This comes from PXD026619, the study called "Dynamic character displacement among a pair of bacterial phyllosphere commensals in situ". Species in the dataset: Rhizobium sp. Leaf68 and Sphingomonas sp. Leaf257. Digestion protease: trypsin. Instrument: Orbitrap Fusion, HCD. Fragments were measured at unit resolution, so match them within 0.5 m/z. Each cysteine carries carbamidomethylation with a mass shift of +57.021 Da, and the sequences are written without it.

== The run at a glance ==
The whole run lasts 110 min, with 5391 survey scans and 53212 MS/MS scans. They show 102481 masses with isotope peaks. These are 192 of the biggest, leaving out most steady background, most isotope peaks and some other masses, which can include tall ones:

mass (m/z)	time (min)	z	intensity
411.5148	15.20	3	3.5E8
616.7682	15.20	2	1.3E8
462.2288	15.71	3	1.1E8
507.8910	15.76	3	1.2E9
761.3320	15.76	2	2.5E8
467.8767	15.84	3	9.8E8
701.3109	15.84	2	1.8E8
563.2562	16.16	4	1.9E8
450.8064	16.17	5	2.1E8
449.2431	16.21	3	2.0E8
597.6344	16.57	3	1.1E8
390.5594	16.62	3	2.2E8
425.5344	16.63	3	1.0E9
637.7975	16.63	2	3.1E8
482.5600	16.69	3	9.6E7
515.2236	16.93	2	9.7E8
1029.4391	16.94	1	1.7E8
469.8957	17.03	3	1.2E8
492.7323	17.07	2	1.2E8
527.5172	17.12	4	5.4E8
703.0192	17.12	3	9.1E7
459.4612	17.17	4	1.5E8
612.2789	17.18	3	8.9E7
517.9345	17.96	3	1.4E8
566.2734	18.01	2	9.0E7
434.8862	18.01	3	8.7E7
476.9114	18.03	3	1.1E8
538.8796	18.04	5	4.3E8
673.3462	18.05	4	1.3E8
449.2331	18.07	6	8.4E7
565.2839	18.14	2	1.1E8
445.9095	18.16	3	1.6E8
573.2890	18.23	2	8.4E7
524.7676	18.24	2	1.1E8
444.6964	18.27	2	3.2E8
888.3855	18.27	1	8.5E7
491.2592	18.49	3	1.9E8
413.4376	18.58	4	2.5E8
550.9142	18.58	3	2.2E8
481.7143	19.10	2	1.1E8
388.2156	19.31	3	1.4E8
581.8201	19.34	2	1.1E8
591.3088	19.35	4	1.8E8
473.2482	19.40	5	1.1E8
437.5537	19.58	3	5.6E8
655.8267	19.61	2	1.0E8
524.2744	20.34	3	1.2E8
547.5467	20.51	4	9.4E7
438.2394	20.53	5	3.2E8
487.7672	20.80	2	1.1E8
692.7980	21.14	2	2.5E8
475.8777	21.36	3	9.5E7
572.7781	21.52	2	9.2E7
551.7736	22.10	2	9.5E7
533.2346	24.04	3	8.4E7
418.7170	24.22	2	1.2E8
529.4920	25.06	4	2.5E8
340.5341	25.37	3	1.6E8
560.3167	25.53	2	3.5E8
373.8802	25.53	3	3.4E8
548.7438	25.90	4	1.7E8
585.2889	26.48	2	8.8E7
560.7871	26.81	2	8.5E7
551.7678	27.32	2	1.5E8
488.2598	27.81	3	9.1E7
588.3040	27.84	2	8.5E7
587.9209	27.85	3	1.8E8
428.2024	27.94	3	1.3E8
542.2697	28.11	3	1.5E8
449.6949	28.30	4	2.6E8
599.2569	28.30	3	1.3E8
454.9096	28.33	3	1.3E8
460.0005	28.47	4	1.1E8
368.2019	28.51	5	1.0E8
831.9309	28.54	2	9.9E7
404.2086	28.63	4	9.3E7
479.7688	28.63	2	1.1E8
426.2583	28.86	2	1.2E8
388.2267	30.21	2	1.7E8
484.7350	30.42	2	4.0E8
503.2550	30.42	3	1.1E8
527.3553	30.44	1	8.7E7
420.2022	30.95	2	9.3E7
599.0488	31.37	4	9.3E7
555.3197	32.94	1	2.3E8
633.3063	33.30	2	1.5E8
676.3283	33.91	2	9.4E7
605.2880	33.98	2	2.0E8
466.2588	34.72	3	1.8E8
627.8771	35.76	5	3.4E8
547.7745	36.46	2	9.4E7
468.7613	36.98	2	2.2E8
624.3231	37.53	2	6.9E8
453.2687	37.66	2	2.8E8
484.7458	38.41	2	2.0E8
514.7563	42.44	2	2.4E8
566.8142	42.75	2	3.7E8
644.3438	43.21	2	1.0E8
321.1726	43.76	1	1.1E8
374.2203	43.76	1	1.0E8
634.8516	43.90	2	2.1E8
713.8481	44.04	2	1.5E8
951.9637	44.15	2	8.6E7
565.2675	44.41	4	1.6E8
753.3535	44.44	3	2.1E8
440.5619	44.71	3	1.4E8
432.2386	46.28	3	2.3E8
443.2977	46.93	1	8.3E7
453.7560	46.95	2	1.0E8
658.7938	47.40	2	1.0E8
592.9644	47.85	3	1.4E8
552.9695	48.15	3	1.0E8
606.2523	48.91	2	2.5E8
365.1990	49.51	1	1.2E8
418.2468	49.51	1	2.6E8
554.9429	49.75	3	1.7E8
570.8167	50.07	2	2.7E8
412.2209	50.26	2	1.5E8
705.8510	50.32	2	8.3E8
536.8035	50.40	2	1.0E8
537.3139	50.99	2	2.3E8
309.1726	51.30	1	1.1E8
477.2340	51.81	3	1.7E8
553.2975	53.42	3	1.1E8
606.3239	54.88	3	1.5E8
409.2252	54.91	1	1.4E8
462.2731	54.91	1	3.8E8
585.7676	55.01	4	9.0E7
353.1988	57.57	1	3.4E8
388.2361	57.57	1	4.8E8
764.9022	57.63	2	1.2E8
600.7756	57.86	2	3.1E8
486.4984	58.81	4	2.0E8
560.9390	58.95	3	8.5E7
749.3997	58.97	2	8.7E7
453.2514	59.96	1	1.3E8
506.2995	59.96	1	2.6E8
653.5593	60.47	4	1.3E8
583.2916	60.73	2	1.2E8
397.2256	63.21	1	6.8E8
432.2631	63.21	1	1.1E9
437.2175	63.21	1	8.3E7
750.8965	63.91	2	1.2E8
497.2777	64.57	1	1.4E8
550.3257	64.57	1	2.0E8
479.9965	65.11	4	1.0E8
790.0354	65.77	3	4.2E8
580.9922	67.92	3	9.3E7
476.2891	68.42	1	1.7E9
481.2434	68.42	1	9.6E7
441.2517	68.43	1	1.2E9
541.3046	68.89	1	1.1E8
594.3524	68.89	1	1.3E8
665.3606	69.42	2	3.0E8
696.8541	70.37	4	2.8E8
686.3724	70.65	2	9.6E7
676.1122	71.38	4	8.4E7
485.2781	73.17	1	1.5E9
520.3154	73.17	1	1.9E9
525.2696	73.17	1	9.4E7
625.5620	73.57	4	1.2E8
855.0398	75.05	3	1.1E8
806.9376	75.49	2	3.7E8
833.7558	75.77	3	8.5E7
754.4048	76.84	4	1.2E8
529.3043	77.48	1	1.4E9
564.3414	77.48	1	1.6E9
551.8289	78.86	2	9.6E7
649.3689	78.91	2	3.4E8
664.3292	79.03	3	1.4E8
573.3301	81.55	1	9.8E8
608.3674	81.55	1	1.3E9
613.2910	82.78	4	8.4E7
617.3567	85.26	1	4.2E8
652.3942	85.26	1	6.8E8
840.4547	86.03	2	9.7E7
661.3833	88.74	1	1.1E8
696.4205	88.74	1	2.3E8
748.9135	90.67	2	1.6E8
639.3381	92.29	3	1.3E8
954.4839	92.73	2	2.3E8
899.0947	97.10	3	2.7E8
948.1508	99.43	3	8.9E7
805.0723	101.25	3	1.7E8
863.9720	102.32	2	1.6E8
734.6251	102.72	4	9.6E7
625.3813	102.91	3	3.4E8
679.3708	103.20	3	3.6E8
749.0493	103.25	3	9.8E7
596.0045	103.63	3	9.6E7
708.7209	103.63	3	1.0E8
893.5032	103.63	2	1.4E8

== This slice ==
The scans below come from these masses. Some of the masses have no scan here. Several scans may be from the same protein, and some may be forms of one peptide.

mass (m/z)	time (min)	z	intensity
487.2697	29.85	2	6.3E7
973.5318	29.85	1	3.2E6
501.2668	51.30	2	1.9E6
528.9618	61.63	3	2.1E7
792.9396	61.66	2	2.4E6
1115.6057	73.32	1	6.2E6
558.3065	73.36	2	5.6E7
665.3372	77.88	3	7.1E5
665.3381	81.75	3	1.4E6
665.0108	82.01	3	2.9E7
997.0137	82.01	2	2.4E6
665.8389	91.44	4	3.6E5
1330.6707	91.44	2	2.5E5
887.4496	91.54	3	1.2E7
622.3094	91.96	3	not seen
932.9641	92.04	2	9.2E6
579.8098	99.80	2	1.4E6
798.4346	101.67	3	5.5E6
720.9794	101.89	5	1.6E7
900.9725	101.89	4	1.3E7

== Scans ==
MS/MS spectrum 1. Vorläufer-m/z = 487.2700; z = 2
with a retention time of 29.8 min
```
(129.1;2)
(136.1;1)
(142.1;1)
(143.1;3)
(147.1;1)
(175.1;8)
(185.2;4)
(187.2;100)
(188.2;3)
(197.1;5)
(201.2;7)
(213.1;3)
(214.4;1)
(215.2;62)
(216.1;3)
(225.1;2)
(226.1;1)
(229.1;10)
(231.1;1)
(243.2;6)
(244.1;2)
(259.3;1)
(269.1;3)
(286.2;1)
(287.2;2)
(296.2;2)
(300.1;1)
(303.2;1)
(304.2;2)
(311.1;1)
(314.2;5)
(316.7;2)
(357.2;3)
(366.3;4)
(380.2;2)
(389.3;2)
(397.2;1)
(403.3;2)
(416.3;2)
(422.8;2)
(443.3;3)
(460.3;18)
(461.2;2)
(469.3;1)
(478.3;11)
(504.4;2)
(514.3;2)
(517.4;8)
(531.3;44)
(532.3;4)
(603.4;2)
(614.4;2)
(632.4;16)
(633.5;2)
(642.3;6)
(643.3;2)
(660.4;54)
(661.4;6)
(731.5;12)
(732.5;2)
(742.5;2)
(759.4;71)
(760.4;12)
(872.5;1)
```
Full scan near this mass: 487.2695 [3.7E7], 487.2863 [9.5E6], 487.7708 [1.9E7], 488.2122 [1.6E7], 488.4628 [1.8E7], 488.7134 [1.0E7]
Peptide candidates:
1. TLVEAGVER - firm, 99%
Peak identities:
- y(1), 175.1
- y(2), 304.2
- y(4), 460.3
- y(5), 531.3
- y(6), 660.4
- y(7), 759.4
- b(2), 215.2
- b(3), 314.2
- y(6)-H2O, 642.3
- b(2)-H2O, 197.1
- b(3)-H2O, 296.2
- a(2), 187.2
- prec-H2O^2+, 478.3
- y(4) iso1, 461.2
- y(5) iso1, 532.3
- y(6) iso1, 661.4
- y(7) iso1, 760.4

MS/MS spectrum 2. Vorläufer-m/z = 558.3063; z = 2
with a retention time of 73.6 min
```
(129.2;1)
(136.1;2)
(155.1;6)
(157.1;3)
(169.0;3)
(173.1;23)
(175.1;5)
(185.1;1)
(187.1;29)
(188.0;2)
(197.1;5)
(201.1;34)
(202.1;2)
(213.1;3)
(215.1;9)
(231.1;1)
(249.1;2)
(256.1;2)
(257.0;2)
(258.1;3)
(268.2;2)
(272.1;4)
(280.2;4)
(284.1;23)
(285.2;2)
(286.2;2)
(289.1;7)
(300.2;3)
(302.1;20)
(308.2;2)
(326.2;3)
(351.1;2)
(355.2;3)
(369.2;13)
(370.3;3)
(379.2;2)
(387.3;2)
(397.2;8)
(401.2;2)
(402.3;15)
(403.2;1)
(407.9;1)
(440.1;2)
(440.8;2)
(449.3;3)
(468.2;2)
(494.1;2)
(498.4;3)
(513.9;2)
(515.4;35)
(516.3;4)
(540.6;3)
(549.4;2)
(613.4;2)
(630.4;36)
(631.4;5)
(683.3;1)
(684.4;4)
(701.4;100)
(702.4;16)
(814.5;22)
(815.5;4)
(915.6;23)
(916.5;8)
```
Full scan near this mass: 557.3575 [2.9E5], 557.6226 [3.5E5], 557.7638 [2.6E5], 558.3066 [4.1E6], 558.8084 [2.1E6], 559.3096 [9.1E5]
Peptide candidates:
1. AETIADLLNR - firm, 99%
Peak identities:
- y(1), 175.1
- y(2), 289.1
- y(3), 402.3
- y(4), 515.4
- y(5), 630.4
- y(6), 701.4
- y(7), 814.5
- y(8), 915.6
- b(2), 201.1
- b(3), 302.1
- y(1)-H2O, 157.1
- y(2)-NH3, 272.1
- y(4)-NH3, 498.4
- y(5)-NH3, 613.4
- y(6)-NH3, 684.4
- b(3)-H2O, 284.1
- b(4)-H2O, 397.2
- b(5)-H2O, 468.2
- a(2), 173.1
- a(4), 387.3
- y(3) iso1, 403.2
- y(4) iso1, 516.3
- y(5) iso1, 631.4
- y(6) iso1, 702.4
- y(7) iso1, 815.5
- y(8) iso1, 916.5

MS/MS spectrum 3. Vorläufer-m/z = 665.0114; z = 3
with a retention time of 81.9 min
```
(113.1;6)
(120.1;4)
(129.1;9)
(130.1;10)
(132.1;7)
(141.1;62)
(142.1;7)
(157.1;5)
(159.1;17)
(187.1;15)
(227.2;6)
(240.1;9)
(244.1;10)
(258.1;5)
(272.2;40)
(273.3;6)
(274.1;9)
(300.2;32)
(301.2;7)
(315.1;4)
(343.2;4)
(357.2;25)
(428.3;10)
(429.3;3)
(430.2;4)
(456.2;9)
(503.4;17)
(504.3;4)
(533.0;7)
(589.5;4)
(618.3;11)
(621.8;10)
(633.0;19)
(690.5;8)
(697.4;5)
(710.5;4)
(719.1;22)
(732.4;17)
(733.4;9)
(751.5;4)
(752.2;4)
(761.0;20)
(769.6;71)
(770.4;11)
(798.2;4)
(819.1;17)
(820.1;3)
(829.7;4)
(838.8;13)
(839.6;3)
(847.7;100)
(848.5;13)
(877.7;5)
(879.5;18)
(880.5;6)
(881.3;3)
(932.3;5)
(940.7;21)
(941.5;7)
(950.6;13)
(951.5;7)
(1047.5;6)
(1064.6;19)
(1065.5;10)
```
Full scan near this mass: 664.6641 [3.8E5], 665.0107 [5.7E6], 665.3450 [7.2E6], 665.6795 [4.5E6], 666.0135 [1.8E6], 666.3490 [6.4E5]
Peptide candidates:
1. IWGVTGDSLNAFNDSLRK - firm, 99%
Peak identities:
- y(4), 503.4
- y(5), 618.3
- y(6), 732.4
- y(7), 879.5
- y(8), 950.6
- y(9), 1064.6
- y(9)^2+, 533.0
- y(10)^2+, 589.5
- y(11)^2+, 633.0
- y(12)^2+, 690.5
- y(13)^2+, 719.1
- y(14)^2+, 769.6
- y(15)^2+, 819.1
- y(16)^2+, 847.7
- y(17)^2+, 940.7
- b(2), 300.2
- b(3), 357.2
- b(4), 456.2
- y(1)-H2O, 129.1
- y(1)-NH3, 130.1
- y(9)-NH3, 1047.5
- a(2), 272.2
- a(4), 428.3
- immonium F, 120.1
- immonium W, 159.1
- y(4) iso1, 504.3
- y(6) iso1, 733.4
- y(7) iso1, 880.5
- y(8) iso1, 951.5
- y(9) iso1, 1065.5

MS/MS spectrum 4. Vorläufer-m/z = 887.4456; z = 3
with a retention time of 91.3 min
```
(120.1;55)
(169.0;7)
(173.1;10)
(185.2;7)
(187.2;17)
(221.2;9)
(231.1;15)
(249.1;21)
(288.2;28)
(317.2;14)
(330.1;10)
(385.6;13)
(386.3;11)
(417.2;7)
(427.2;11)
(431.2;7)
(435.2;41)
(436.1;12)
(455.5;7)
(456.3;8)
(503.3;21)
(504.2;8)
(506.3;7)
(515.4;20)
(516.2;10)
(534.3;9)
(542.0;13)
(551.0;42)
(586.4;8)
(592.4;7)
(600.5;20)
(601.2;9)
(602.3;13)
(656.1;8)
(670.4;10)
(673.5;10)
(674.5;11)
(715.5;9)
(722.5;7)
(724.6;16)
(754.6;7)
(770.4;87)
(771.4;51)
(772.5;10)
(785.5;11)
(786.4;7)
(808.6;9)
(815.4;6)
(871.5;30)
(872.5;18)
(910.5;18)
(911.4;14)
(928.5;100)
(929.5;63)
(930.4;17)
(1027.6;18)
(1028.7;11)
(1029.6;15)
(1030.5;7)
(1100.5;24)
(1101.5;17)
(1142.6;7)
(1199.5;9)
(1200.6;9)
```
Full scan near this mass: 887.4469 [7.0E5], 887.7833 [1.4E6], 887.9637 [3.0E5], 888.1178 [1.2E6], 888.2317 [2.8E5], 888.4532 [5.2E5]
Peptide candidates:
1. TIDRLADEDAVFTADVGTPAVWAAR - firm, 99%
Peak identities:
- y(3), 317.2
- y(4), 503.3
- y(5), 602.3
- y(6), 673.5
- y(7), 770.4
- y(8), 871.5
- y(9), 928.5
- y(10), 1027.6
- y(11), 1142.6
- b(3), 330.1
- b(6), 670.4
- b(7), 785.5
- b(9), 1029.6
- b(9)^2+, 515.4
- b(10), 1100.5
- b(10)^2+, 551.0
- b(11), 1199.5
- b(11)^2+, 600.5
- b(13)^2+, 724.6
- y(9)-H2O, 910.5
- y(14)-H2O^2+, 722.5
- b(13)-H2O^2+, 715.5
- b(15)-H2O^2+, 808.6
- a(2), 187.2
- immonium F, 120.1
- y(4) iso1, 504.2
- y(7) iso1, 771.4
- b(7) iso1, 786.4
- y(8) iso1, 872.5
- y(9) iso1, 929.5
- y(10) iso1, 1028.7
- b(9) iso1, 1030.5
- b(10) iso1, 1101.5

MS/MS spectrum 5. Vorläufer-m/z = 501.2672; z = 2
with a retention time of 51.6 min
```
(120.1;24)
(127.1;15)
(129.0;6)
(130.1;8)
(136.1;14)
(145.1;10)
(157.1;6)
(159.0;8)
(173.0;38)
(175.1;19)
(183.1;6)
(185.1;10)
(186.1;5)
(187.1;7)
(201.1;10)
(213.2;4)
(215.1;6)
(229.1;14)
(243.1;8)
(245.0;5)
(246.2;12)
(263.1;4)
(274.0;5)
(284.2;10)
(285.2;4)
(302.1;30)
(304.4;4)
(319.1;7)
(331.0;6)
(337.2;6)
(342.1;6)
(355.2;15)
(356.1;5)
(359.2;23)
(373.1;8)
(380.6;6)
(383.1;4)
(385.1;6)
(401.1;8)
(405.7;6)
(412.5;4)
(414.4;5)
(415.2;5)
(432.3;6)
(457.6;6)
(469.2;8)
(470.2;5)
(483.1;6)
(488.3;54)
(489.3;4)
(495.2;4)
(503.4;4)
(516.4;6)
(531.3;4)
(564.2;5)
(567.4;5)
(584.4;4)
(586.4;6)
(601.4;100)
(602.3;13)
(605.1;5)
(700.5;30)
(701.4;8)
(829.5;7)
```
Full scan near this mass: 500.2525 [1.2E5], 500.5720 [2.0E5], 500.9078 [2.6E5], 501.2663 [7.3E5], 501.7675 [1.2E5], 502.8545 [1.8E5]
Peptide candidates:
1. GDEVLELAR - firm, 99%
Peak identities:
- y(1), 175.1
- y(2), 246.2
- y(3), 359.2
- y(4), 488.3
- y(5), 601.4
- y(6), 700.5
- y(7), 829.5
- y(7)^2+, 415.2
- b(2), 173.0
- b(3), 302.1
- b(4), 401.1
- y(1)-H2O, 157.1
- y(2)-NH3, 229.1
- y(5)-NH3, 584.4
- b(3)-H2O, 284.2
- b(4)-H2O, 383.1
- a(2), 145.1
- a(3), 274.0
- y(4) iso1, 489.3
- y(5) iso1, 602.3
- y(6) iso1, 701.4

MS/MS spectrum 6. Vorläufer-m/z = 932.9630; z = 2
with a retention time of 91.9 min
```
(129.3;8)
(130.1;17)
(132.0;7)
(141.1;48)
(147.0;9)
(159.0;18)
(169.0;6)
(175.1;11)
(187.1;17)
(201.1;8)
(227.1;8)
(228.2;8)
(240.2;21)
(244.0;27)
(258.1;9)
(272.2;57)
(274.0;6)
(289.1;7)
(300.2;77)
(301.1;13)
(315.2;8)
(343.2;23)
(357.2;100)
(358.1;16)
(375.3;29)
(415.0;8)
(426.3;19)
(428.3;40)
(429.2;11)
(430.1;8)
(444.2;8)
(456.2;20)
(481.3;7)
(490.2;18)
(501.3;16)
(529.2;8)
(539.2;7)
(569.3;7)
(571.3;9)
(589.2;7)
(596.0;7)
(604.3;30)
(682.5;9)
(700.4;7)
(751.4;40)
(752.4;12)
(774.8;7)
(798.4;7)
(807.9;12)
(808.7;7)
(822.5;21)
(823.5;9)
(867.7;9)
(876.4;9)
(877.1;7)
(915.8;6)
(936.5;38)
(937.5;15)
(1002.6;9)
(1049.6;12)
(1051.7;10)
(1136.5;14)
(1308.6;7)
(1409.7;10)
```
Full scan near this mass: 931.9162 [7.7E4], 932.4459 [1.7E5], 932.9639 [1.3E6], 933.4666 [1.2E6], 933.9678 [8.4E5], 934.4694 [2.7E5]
Relative to scan 3, this peptide measures about 128.10 Da lighter. Shared peaks include scan 3's b(2), b(3) and b(4). Shifted by that mass: that scan's y(4) to 375.3 (y(3) here), y(5) to 490.2 (y(4) here), y(6) to 604.3 (y(5) here), y(7) to 751.4 (y(6) here), y(8) to 822.5 (y(7) here).
Peptide candidates:
1. IWGVTGDSLNAFNDSLR - firm, 99%
Peak identities:
- y(1), 175.1
- y(3), 375.3
- y(4), 490.2
- y(5), 604.3
- y(6), 751.4
- y(7), 822.5
- y(8), 936.5
- y(9), 1049.6
- y(10), 1136.5
- y(12), 1308.6
- y(13), 1409.7
- y(16)^2+, 876.4
- b(2), 300.2
- b(3), 357.2
- b(4), 456.2
- y(16)-H2O^2+, 867.7
- b(5)-H2O, 539.2
- b(8)-H2O, 798.4
- a(2), 272.2
- a(4), 428.3
- immonium W, 159.0
- b(3) iso1, 358.1
- y(6) iso1, 752.4
- y(7) iso1, 823.5
- y(8) iso1, 937.5

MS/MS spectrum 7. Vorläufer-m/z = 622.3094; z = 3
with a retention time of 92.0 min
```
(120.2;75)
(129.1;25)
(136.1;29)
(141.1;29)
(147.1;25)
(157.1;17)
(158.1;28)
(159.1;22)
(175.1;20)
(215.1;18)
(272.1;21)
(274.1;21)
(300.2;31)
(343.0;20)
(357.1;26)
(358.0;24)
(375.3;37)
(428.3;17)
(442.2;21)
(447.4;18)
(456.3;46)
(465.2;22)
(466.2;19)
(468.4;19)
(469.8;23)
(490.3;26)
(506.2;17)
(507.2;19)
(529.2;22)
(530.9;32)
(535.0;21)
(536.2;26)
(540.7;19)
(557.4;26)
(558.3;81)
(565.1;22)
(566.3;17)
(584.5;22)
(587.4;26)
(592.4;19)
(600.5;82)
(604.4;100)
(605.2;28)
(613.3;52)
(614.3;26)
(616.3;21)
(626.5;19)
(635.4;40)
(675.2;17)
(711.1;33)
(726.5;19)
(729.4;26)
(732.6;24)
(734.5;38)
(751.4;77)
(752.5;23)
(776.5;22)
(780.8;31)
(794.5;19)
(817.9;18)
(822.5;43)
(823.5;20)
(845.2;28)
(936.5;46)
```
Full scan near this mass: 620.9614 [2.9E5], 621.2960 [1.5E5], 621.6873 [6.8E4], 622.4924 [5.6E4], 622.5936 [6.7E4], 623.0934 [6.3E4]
The same neutral mass as scan 6, at another charge and at about the same time. The peaks in common include that scan's b(4), y(1), y(3), y(4), y(5), y(6), y(7) and y(8).
Peptide candidates:
1. IWGVTGDSLNAFNDSLR - firm, 99%
Peak identities:
- y(1), 175.1
- y(3), 375.3
- y(4), 490.3
- y(5), 604.4
- y(6), 751.4
- y(7), 822.5
- y(8), 936.5
- y(11)^2+, 626.5
- b(2), 300.2
- b(4), 456.3
- b(5), 557.4
- b(7), 729.4
- b(9)^2+, 465.2
- y(1)-NH3, 158.1
- a(4), 428.3
- immonium F, 120.2
- y(6) iso1, 752.5
- y(7) iso1, 823.5

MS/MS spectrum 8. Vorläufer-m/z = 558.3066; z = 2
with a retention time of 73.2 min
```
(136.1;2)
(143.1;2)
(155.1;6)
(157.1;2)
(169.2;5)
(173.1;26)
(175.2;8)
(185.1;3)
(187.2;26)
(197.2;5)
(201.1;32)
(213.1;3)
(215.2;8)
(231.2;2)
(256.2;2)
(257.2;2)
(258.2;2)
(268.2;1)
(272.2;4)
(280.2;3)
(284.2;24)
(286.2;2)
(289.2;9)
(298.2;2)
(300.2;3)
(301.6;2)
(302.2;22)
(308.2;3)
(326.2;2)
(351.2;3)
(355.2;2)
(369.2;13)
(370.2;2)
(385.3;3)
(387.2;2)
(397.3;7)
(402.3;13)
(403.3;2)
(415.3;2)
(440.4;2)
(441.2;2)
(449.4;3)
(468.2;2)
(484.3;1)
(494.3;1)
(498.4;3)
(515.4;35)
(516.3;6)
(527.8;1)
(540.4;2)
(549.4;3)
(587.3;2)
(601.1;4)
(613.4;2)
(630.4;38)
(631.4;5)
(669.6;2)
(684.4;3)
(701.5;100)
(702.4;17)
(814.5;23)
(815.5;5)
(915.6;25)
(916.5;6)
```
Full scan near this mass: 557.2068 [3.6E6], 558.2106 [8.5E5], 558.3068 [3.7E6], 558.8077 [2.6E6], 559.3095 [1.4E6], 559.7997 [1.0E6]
Same precursor as scan 2 and at about the same time. The peaks in common include scan 2's y(1), y(2), y(3), y(4), y(5), y(6), y(7) and y(8).
Peptide candidates:
1. AETIADLLNR - firm, 99%
Peak identities:
- y(1), 175.2
- y(2), 289.2
- y(3), 402.3
- y(4), 515.4
- y(5), 630.4
- y(6), 701.5
- y(6)^2+, 351.2
- y(7), 814.5
- y(8), 915.6
- b(2), 201.1
- b(3), 302.2
- y(1)-H2O, 157.1
- y(2)-NH3, 272.2
- y(3)-NH3, 385.3
- y(4)-NH3, 498.4
- y(5)-NH3, 613.4
- y(6)-NH3, 684.4
- b(3)-H2O, 284.2
- b(4)-H2O, 397.3
- a(2), 173.1
- prec-H2O^2+, 549.4
- y(3) iso1, 403.3
- y(4) iso1, 516.3
- y(5) iso1, 631.4
- y(6) iso1, 702.4
- y(7) iso1, 815.5
- y(8) iso1, 916.5

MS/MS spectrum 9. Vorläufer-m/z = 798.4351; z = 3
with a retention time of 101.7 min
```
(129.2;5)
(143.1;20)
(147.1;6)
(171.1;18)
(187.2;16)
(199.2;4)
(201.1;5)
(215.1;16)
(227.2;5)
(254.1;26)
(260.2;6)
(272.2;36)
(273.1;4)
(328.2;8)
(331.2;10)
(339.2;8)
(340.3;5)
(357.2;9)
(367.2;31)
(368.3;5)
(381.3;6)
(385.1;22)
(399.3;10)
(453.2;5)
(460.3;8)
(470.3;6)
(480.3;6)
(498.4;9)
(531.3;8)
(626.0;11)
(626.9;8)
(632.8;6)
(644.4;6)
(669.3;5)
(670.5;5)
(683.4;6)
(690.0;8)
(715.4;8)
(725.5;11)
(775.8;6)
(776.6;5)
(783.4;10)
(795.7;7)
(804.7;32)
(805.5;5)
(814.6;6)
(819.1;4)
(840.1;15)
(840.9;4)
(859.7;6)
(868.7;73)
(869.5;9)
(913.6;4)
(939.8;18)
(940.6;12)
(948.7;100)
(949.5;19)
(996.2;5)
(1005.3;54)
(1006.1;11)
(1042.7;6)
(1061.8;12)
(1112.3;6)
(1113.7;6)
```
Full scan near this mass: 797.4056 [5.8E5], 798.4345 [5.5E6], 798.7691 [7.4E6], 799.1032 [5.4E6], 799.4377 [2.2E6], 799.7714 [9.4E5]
Peptide candidates:
1. AVTLLCGAGTAGAHD(+14.02)EVVALAAALK - speculative, 30%
2. AVTLLCGAGTAGAHDE(+14.02)VVALAAALK - speculative, 20%
Peak identities (best match):
- y(1), 147.1
- y(2), 260.2
- y(3), 331.2
- y(11), 1113.7
- y(12)^2+, 626.0
- y(14)^2+, 690.0
- y(14)^3+, 460.3
- y(15)^2+, 725.5
- y(17)^2+, 804.7
- y(18)^2+, 840.1
- y(19)^2+, 868.7
- y(20)^2+, 948.7
- y(21)^2+, 1005.3
- y(22)^2+, 1061.8
- y(23)^2+, 1112.3
- b(2), 171.1
- b(3), 272.2
- b(4), 385.1
- b(5), 498.4
- b(7), 715.4
- y(1)-H2O, 129.2
- b(3)-H2O, 254.1
- b(4)-H2O, 367.2
- b(5)-H2O, 480.3
- a(2), 143.1
- a(4), 357.2
- a(5), 470.3
- b(4)-H2O iso1, 368.3

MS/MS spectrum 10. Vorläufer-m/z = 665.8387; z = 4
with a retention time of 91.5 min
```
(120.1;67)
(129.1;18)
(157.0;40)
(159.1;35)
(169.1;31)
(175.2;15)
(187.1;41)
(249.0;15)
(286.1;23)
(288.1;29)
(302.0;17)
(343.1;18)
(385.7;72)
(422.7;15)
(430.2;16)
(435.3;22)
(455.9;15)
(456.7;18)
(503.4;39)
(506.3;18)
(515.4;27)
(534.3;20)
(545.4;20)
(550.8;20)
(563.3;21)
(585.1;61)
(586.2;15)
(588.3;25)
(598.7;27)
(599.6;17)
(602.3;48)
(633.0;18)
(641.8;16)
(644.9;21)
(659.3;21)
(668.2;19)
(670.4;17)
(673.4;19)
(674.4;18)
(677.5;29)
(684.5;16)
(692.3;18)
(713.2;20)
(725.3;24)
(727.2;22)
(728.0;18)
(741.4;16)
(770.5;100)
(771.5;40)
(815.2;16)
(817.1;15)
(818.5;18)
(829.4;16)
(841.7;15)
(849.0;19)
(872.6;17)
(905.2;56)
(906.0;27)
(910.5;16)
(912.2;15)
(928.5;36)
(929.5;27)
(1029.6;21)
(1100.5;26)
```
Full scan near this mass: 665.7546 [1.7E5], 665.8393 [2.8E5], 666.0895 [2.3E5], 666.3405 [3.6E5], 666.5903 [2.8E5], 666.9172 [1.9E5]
Same neutral mass as scan 4, at another charge and at about the same time. The peaks in common include scan 4's b(9)^2+, b(10), b(10)^2+, y(4), y(5), y(6), y(7) and y(9).
Peptide candidates:
1. TIDRLADEDAVFTADVGTPAVWAAR - firm, 99%
Peak identities:
- y(1), 175.2
- y(4), 503.4
- y(5), 602.3
- y(6), 673.4
- y(7), 770.5
- y(7)^2+, 385.7
- y(9), 928.5
- b(6), 670.4
- b(9), 1029.6
- b(9)^2+, 515.4
- b(10), 1100.5
- b(10)^2+, 550.8
- y(1)-H2O, 157.0
- y(9)-H2O, 910.5
- a(2), 187.1
- immonium F, 120.1
- immonium W, 159.1
- y(7) iso1, 771.5
- y(9) iso1, 929.5

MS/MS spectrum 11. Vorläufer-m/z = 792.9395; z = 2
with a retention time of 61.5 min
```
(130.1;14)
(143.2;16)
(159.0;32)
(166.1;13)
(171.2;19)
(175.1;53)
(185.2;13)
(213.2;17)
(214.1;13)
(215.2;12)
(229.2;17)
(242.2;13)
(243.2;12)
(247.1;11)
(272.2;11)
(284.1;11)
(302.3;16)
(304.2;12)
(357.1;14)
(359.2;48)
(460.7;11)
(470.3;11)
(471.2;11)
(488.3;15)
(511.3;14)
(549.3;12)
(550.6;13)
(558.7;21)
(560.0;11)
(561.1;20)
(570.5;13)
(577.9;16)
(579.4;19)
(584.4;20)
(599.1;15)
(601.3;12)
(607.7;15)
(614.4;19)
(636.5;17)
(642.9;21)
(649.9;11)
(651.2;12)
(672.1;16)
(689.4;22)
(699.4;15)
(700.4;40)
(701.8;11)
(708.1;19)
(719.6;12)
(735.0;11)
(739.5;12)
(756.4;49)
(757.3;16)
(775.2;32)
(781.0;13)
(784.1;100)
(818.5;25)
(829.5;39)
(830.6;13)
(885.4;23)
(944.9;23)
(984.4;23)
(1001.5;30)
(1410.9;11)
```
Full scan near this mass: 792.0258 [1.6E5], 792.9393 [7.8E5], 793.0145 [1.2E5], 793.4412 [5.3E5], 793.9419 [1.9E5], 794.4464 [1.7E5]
Relative to scan 5, this peptide measures about 583.34 Da heavier. Shared peaks include scan 5's y(1), y(3), y(4), y(5), y(6) and y(7). Shifted by that mass: that scan's b(2) to 756.4 (b(8) here), b(3) to 885.4 (b(9) here), b(4) to 984.4 (b(10) here).
Peptide candidates:
1. AVLSGRGDEVLELAR - firm, 99%
Peak identities:
- y(1), 175.1
- y(3), 359.2
- y(4), 488.3
- y(5), 601.3
- y(6), 700.4
- y(7), 829.5
- y(9), 1001.5
- y(10)^2+, 579.4
- y(13)^2+, 708.1
- b(2), 171.2
- b(3), 284.1
- b(6), 584.4
- b(8), 756.4
- b(9), 885.4
- b(10), 984.4
- b(11)^2+, 549.3
- b(14), 1410.9
- y(2)-NH3, 229.2
- y(4)-H2O, 470.3
- a(2), 143.2
- prec-H2O^2+, 784.1
- b(8) iso1, 757.3
- y(7) iso1, 830.6

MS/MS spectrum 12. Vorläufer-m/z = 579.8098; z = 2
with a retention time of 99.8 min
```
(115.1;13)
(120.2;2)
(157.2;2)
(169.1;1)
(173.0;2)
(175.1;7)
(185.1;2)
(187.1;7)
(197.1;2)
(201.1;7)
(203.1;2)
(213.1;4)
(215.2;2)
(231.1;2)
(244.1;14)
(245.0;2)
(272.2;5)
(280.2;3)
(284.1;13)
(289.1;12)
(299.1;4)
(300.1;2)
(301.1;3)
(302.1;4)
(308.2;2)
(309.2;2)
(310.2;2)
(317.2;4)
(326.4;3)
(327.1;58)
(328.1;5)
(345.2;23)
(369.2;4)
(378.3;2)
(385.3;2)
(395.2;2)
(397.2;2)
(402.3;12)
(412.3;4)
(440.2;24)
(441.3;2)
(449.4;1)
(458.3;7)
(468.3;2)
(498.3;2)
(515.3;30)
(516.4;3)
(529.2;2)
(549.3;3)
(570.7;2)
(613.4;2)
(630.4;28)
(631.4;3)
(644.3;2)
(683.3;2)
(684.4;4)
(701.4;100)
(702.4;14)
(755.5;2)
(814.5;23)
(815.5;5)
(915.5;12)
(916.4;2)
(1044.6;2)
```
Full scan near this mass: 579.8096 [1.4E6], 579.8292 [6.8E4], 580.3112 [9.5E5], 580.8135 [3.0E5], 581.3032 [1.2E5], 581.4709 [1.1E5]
Relative to scan 8, this peptide measures about 43.01 Da heavier. The peaks in common include that scan's y(1), y(2), y(3), y(4), y(5), y(6), y(7) and y(8). Shifted by that mass: that scan's b(2) to 244.1, b(3) to 345.2.
Peptide candidates:
1. (+43.01)-AETIADLLNR - good, 90%
Peak identities:
- y(1), 175.1
- y(2), 289.1
- y(3), 402.3
- y(4), 515.3
- y(5), 630.4
- y(6), 701.4
- y(7), 814.5
- y(8), 915.5
- y(9), 1044.6
- b(1), 115.1
- b(2), 244.1
- b(3), 345.2
- b(4), 458.3
- b(5), 529.2
- b(6), 644.3
- y(1)-H2O, 157.2
- y(2)-NH3, 272.2
- y(3)-NH3, 385.3
- y(6)-NH3, 684.4
- b(3)-H2O, 327.1
- b(4)-H2O, 440.2
- a(3), 317.2
- y(4) iso1, 516.4
- y(5) iso1, 631.4
- y(6) iso1, 702.4
- y(7) iso1, 815.5
- y(8) iso1, 916.4

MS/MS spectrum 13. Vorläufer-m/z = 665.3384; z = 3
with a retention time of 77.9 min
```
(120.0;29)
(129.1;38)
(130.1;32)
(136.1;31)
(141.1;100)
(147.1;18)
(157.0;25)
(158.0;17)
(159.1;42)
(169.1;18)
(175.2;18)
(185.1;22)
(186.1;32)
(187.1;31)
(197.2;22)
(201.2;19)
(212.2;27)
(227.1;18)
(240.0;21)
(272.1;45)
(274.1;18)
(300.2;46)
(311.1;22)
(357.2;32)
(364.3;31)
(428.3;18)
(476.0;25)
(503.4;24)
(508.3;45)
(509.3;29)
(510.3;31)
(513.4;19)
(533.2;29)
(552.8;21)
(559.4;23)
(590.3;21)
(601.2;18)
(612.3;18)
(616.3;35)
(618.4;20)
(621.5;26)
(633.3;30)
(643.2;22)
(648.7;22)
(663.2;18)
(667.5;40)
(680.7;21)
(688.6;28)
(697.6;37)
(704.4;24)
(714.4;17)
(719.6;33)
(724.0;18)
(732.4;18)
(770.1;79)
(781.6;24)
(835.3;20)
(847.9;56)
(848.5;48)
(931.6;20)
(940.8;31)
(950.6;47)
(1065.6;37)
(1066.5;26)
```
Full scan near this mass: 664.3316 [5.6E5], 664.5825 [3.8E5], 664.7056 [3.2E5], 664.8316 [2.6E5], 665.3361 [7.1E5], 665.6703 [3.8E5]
Compared with scan 3, the neutral mass is about 0.98 Da heavier. Shared peaks include that scan's y(4), y(5), y(6), y(8), y(9)^2+, y(11)^2+, y(16)^2+ and y(17)^2+.
Peptide candidates:
1. IWGVTGDSLN(+0.98)AFNDSLRK - firm, 98%
Peak identities:
- y(1), 147.1
- y(4), 503.4
- y(5), 618.4
- y(6), 732.4
- y(8), 950.6
- y(8)^2+, 476.0
- y(9), 1065.6
- y(9)^2+, 533.2
- y(10)^2+, 590.3
- y(11)^2+, 633.3
- y(13)^2+, 719.6
- y(14)^2+, 770.1
- y(16)^2+, 847.9
- y(17)^2+, 940.8
- b(2), 300.2
- b(3), 357.2
- y(1)-H2O, 129.1
- y(6)-H2O, 714.4
- a(2), 272.1
- a(4), 428.3
- immonium F, 120.0
- immonium W, 159.1
- y(9) iso1, 1066.5

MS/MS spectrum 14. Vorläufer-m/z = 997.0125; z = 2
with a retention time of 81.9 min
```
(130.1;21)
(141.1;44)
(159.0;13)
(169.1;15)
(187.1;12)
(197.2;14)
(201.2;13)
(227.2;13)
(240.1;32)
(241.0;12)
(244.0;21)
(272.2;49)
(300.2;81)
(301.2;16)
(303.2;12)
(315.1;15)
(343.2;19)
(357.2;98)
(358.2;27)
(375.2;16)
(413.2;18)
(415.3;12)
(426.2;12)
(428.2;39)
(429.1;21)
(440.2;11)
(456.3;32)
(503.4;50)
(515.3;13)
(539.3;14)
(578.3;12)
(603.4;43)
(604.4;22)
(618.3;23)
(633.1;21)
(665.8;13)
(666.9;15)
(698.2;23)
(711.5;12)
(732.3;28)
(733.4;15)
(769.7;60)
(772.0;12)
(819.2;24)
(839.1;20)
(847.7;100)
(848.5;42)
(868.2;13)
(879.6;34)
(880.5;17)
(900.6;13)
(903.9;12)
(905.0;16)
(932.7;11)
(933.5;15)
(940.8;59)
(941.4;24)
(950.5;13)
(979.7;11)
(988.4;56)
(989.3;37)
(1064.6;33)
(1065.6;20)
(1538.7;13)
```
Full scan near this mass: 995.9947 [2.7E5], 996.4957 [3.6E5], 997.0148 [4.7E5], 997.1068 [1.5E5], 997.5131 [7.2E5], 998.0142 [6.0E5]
Same neutral mass as scan 3, in a different charge state and at about the same time. Shared peaks include that scan's y(7), y(8), y(9), y(11)^2+, y(14)^2+, y(15)^2+, y(16)^2+ and y(17)^2+.
Peptide candidates:
1. IWGVTGDSLNAFNDSLRK - firm, 99%
Peak identities:
- y(2), 303.2
- y(4), 503.4
- y(5), 618.3
- y(6), 732.3
- y(7), 879.6
- y(8), 950.5
- y(9), 1064.6
- y(11)^2+, 633.1
- y(14)^2+, 769.7
- y(15)^2+, 819.2
- y(16)^2+, 847.7
- y(17)^2+, 940.8
- b(2), 300.2
- b(3), 357.2
- b(4), 456.3
- y(1)-NH3, 130.1
- y(8)-NH3, 933.5
- b(5)-H2O, 539.3
- b(7)-H2O, 711.5
- a(2), 272.2
- a(4), 428.2
- prec-H2O^2+, 988.4
- immonium W, 159.0
- b(3) iso1, 358.2
- y(6) iso1, 733.4
- y(7) iso1, 880.5
- y(9) iso1, 1065.6

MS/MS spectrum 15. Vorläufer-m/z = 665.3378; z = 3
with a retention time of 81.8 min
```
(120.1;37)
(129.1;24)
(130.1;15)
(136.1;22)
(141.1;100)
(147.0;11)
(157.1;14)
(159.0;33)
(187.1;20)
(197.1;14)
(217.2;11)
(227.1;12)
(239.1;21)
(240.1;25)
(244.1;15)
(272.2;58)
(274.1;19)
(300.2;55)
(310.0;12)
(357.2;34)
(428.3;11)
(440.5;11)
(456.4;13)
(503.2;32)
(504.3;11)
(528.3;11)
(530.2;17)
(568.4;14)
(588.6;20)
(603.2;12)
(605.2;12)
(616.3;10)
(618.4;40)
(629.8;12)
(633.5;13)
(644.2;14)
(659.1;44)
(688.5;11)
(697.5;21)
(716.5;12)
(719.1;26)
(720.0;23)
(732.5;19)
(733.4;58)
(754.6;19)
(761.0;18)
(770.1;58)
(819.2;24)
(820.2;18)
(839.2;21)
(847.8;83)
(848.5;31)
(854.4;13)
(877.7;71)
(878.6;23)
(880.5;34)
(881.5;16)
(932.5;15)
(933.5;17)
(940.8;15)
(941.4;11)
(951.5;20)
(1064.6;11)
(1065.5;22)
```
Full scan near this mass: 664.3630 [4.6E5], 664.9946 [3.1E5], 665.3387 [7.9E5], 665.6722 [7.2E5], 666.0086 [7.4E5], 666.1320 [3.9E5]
Same precursor as scan 13, but 4 min later. A modification may sit on another residue here, which would move the fragments between the two sites. Shared peaks include scan 13's b(3), y(1), y(4), y(5), y(9), y(11)^2+, y(14)^2+ and y(16)^2+.
Peptide candidates:
1. IWGVTGDSLNAFN(+0.98)DSLRK - firm, 98%
Peak identities:
- y(1), 147.0
- y(4), 503.2
- y(5), 618.4
- y(6), 733.4
- y(7), 880.5
- y(8), 951.5
- y(9), 1065.5
- y(11)^2+, 633.5
- y(14)^2+, 770.1
- y(16)^2+, 847.8
- b(2), 300.2
- b(3), 357.2
- y(1)-H2O, 129.1
- a(2), 272.2
- a(4), 428.3
- b(4) or b(9)-H2O^2+, 456.4
- immonium F, 120.1
- immonium W, 159.0
- y(4) iso1, 504.3
- y(7) iso1, 881.5

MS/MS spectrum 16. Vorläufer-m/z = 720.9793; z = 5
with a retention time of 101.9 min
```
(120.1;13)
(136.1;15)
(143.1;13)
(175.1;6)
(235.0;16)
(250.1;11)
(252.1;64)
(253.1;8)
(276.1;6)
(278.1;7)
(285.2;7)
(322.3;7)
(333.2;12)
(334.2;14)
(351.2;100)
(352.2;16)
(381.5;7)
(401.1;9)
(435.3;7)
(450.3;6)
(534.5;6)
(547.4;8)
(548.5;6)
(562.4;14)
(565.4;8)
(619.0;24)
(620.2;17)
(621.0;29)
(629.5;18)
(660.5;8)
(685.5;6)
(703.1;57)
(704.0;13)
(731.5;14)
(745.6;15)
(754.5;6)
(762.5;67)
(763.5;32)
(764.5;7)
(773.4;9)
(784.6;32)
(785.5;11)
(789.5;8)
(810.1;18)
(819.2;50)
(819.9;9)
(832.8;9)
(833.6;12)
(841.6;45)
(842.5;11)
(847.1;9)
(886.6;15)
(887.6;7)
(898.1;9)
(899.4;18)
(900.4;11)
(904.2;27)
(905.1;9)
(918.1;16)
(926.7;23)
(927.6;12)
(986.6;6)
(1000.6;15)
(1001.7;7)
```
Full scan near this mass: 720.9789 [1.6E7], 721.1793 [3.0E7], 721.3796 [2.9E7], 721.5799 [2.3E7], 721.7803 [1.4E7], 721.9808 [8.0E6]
Peptide candidates:
1. NHVPVLAIAAHIPSSEIGLNYFQETHPTELFR - firm, 99%
Peak identities:
- y(1), 175.1
- y(2), 322.3
- y(3), 435.3
- y(6), 762.5
- y(7), 899.4
- y(7)^2+, 450.3
- y(8), 1000.6
- y(9)^2+, 565.4
- y(10)^2+, 629.5
- y(11)^2+, 703.1
- y(12)^2+, 784.6
- y(13)^2+, 841.6
- y(14)^2+, 898.1
- y(15)^2+, 926.7
- b(2), 252.1
- b(3), 351.2
- b(5), 547.4
- b(6), 660.5
- b(7), 731.5
- b(10), 986.6
- b(11)^2+, 562.4
- b(12)^2+, 619.0
- b(15)^2+, 754.5
- b(16)^2+, 819.2
- b(18)^2+, 904.2
- b(2)-NH3, 235.0
- b(3)-NH3, 334.2
- b(16)-H2O^2+, 810.1
- b(3)-H2O or y(5)^2+, 333.2
- immonium F, 120.1
- immonium Y, 136.1
- b(3) iso1, 352.2
- y(6) iso1, 763.5
- y(7) iso1, 900.4
- y(8) iso1, 1001.7

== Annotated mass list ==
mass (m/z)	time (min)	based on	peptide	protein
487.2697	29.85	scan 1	TLVEAGVER	poxB
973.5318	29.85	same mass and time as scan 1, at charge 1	TLVEAGVER	poxB
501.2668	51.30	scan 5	GDEVLELAR	a variant or close relative of poxB
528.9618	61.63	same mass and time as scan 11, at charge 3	AVLSGRGDEVLELAR	a variant or close relative of poxB
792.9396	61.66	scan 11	AVLSGRGDEVLELAR	a variant or close relative of poxB
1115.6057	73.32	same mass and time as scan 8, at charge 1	AETIADLLNR	poxB
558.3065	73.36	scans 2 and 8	AETIADLLNR	poxB
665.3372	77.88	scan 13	IWGVTGDSLN(+0.98)AFNDSLRK	poxB
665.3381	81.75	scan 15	IWGVTGDSLNAFN(+0.98)DSLRK	poxB
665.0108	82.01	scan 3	IWGVTGDSLNAFNDSLRK	poxB
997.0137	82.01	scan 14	IWGVTGDSLNAFNDSLRK	poxB
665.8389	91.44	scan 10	TIDRLADEDAVFTADVGTPAVWAAR	a variant or close relative of poxB
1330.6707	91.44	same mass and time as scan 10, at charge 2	TIDRLADEDAVFTADVGTPAVWAAR	a variant or close relative of poxB
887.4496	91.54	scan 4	TIDRLADEDAVFTADVGTPAVWAAR	a variant or close relative of poxB
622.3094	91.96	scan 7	IWGVTGDSLNAFNDSLR	poxB
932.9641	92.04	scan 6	IWGVTGDSLNAFNDSLR	poxB
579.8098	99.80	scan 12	(+43.01)-AETIADLLNR	poxB
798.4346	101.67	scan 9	AVTLLCGAGTAGAHD(+14.02)EVVALAAALK (only a guess)	a variant or close relative of poxB, if the peptide is right
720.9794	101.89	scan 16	NHVPVLAIAAHIPSSEIGLNYFQETHPTELFR	poxB
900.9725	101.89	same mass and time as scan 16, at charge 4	NHVPVLAIAAHIPSSEIGLNYFQETHPTELFR	poxB

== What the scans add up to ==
- Scans 1, 2, 3, 4, 5, 6, 7, 8, 10, 11, 12, 13, 14, 15 and 16: 8 peptides of Pyruvate dehydrogenase [ubiquinone] (poxB, A0ABU5LSY9, Sphingomonas sanguinis) or of its close relatives. Scan 9 may belong here too.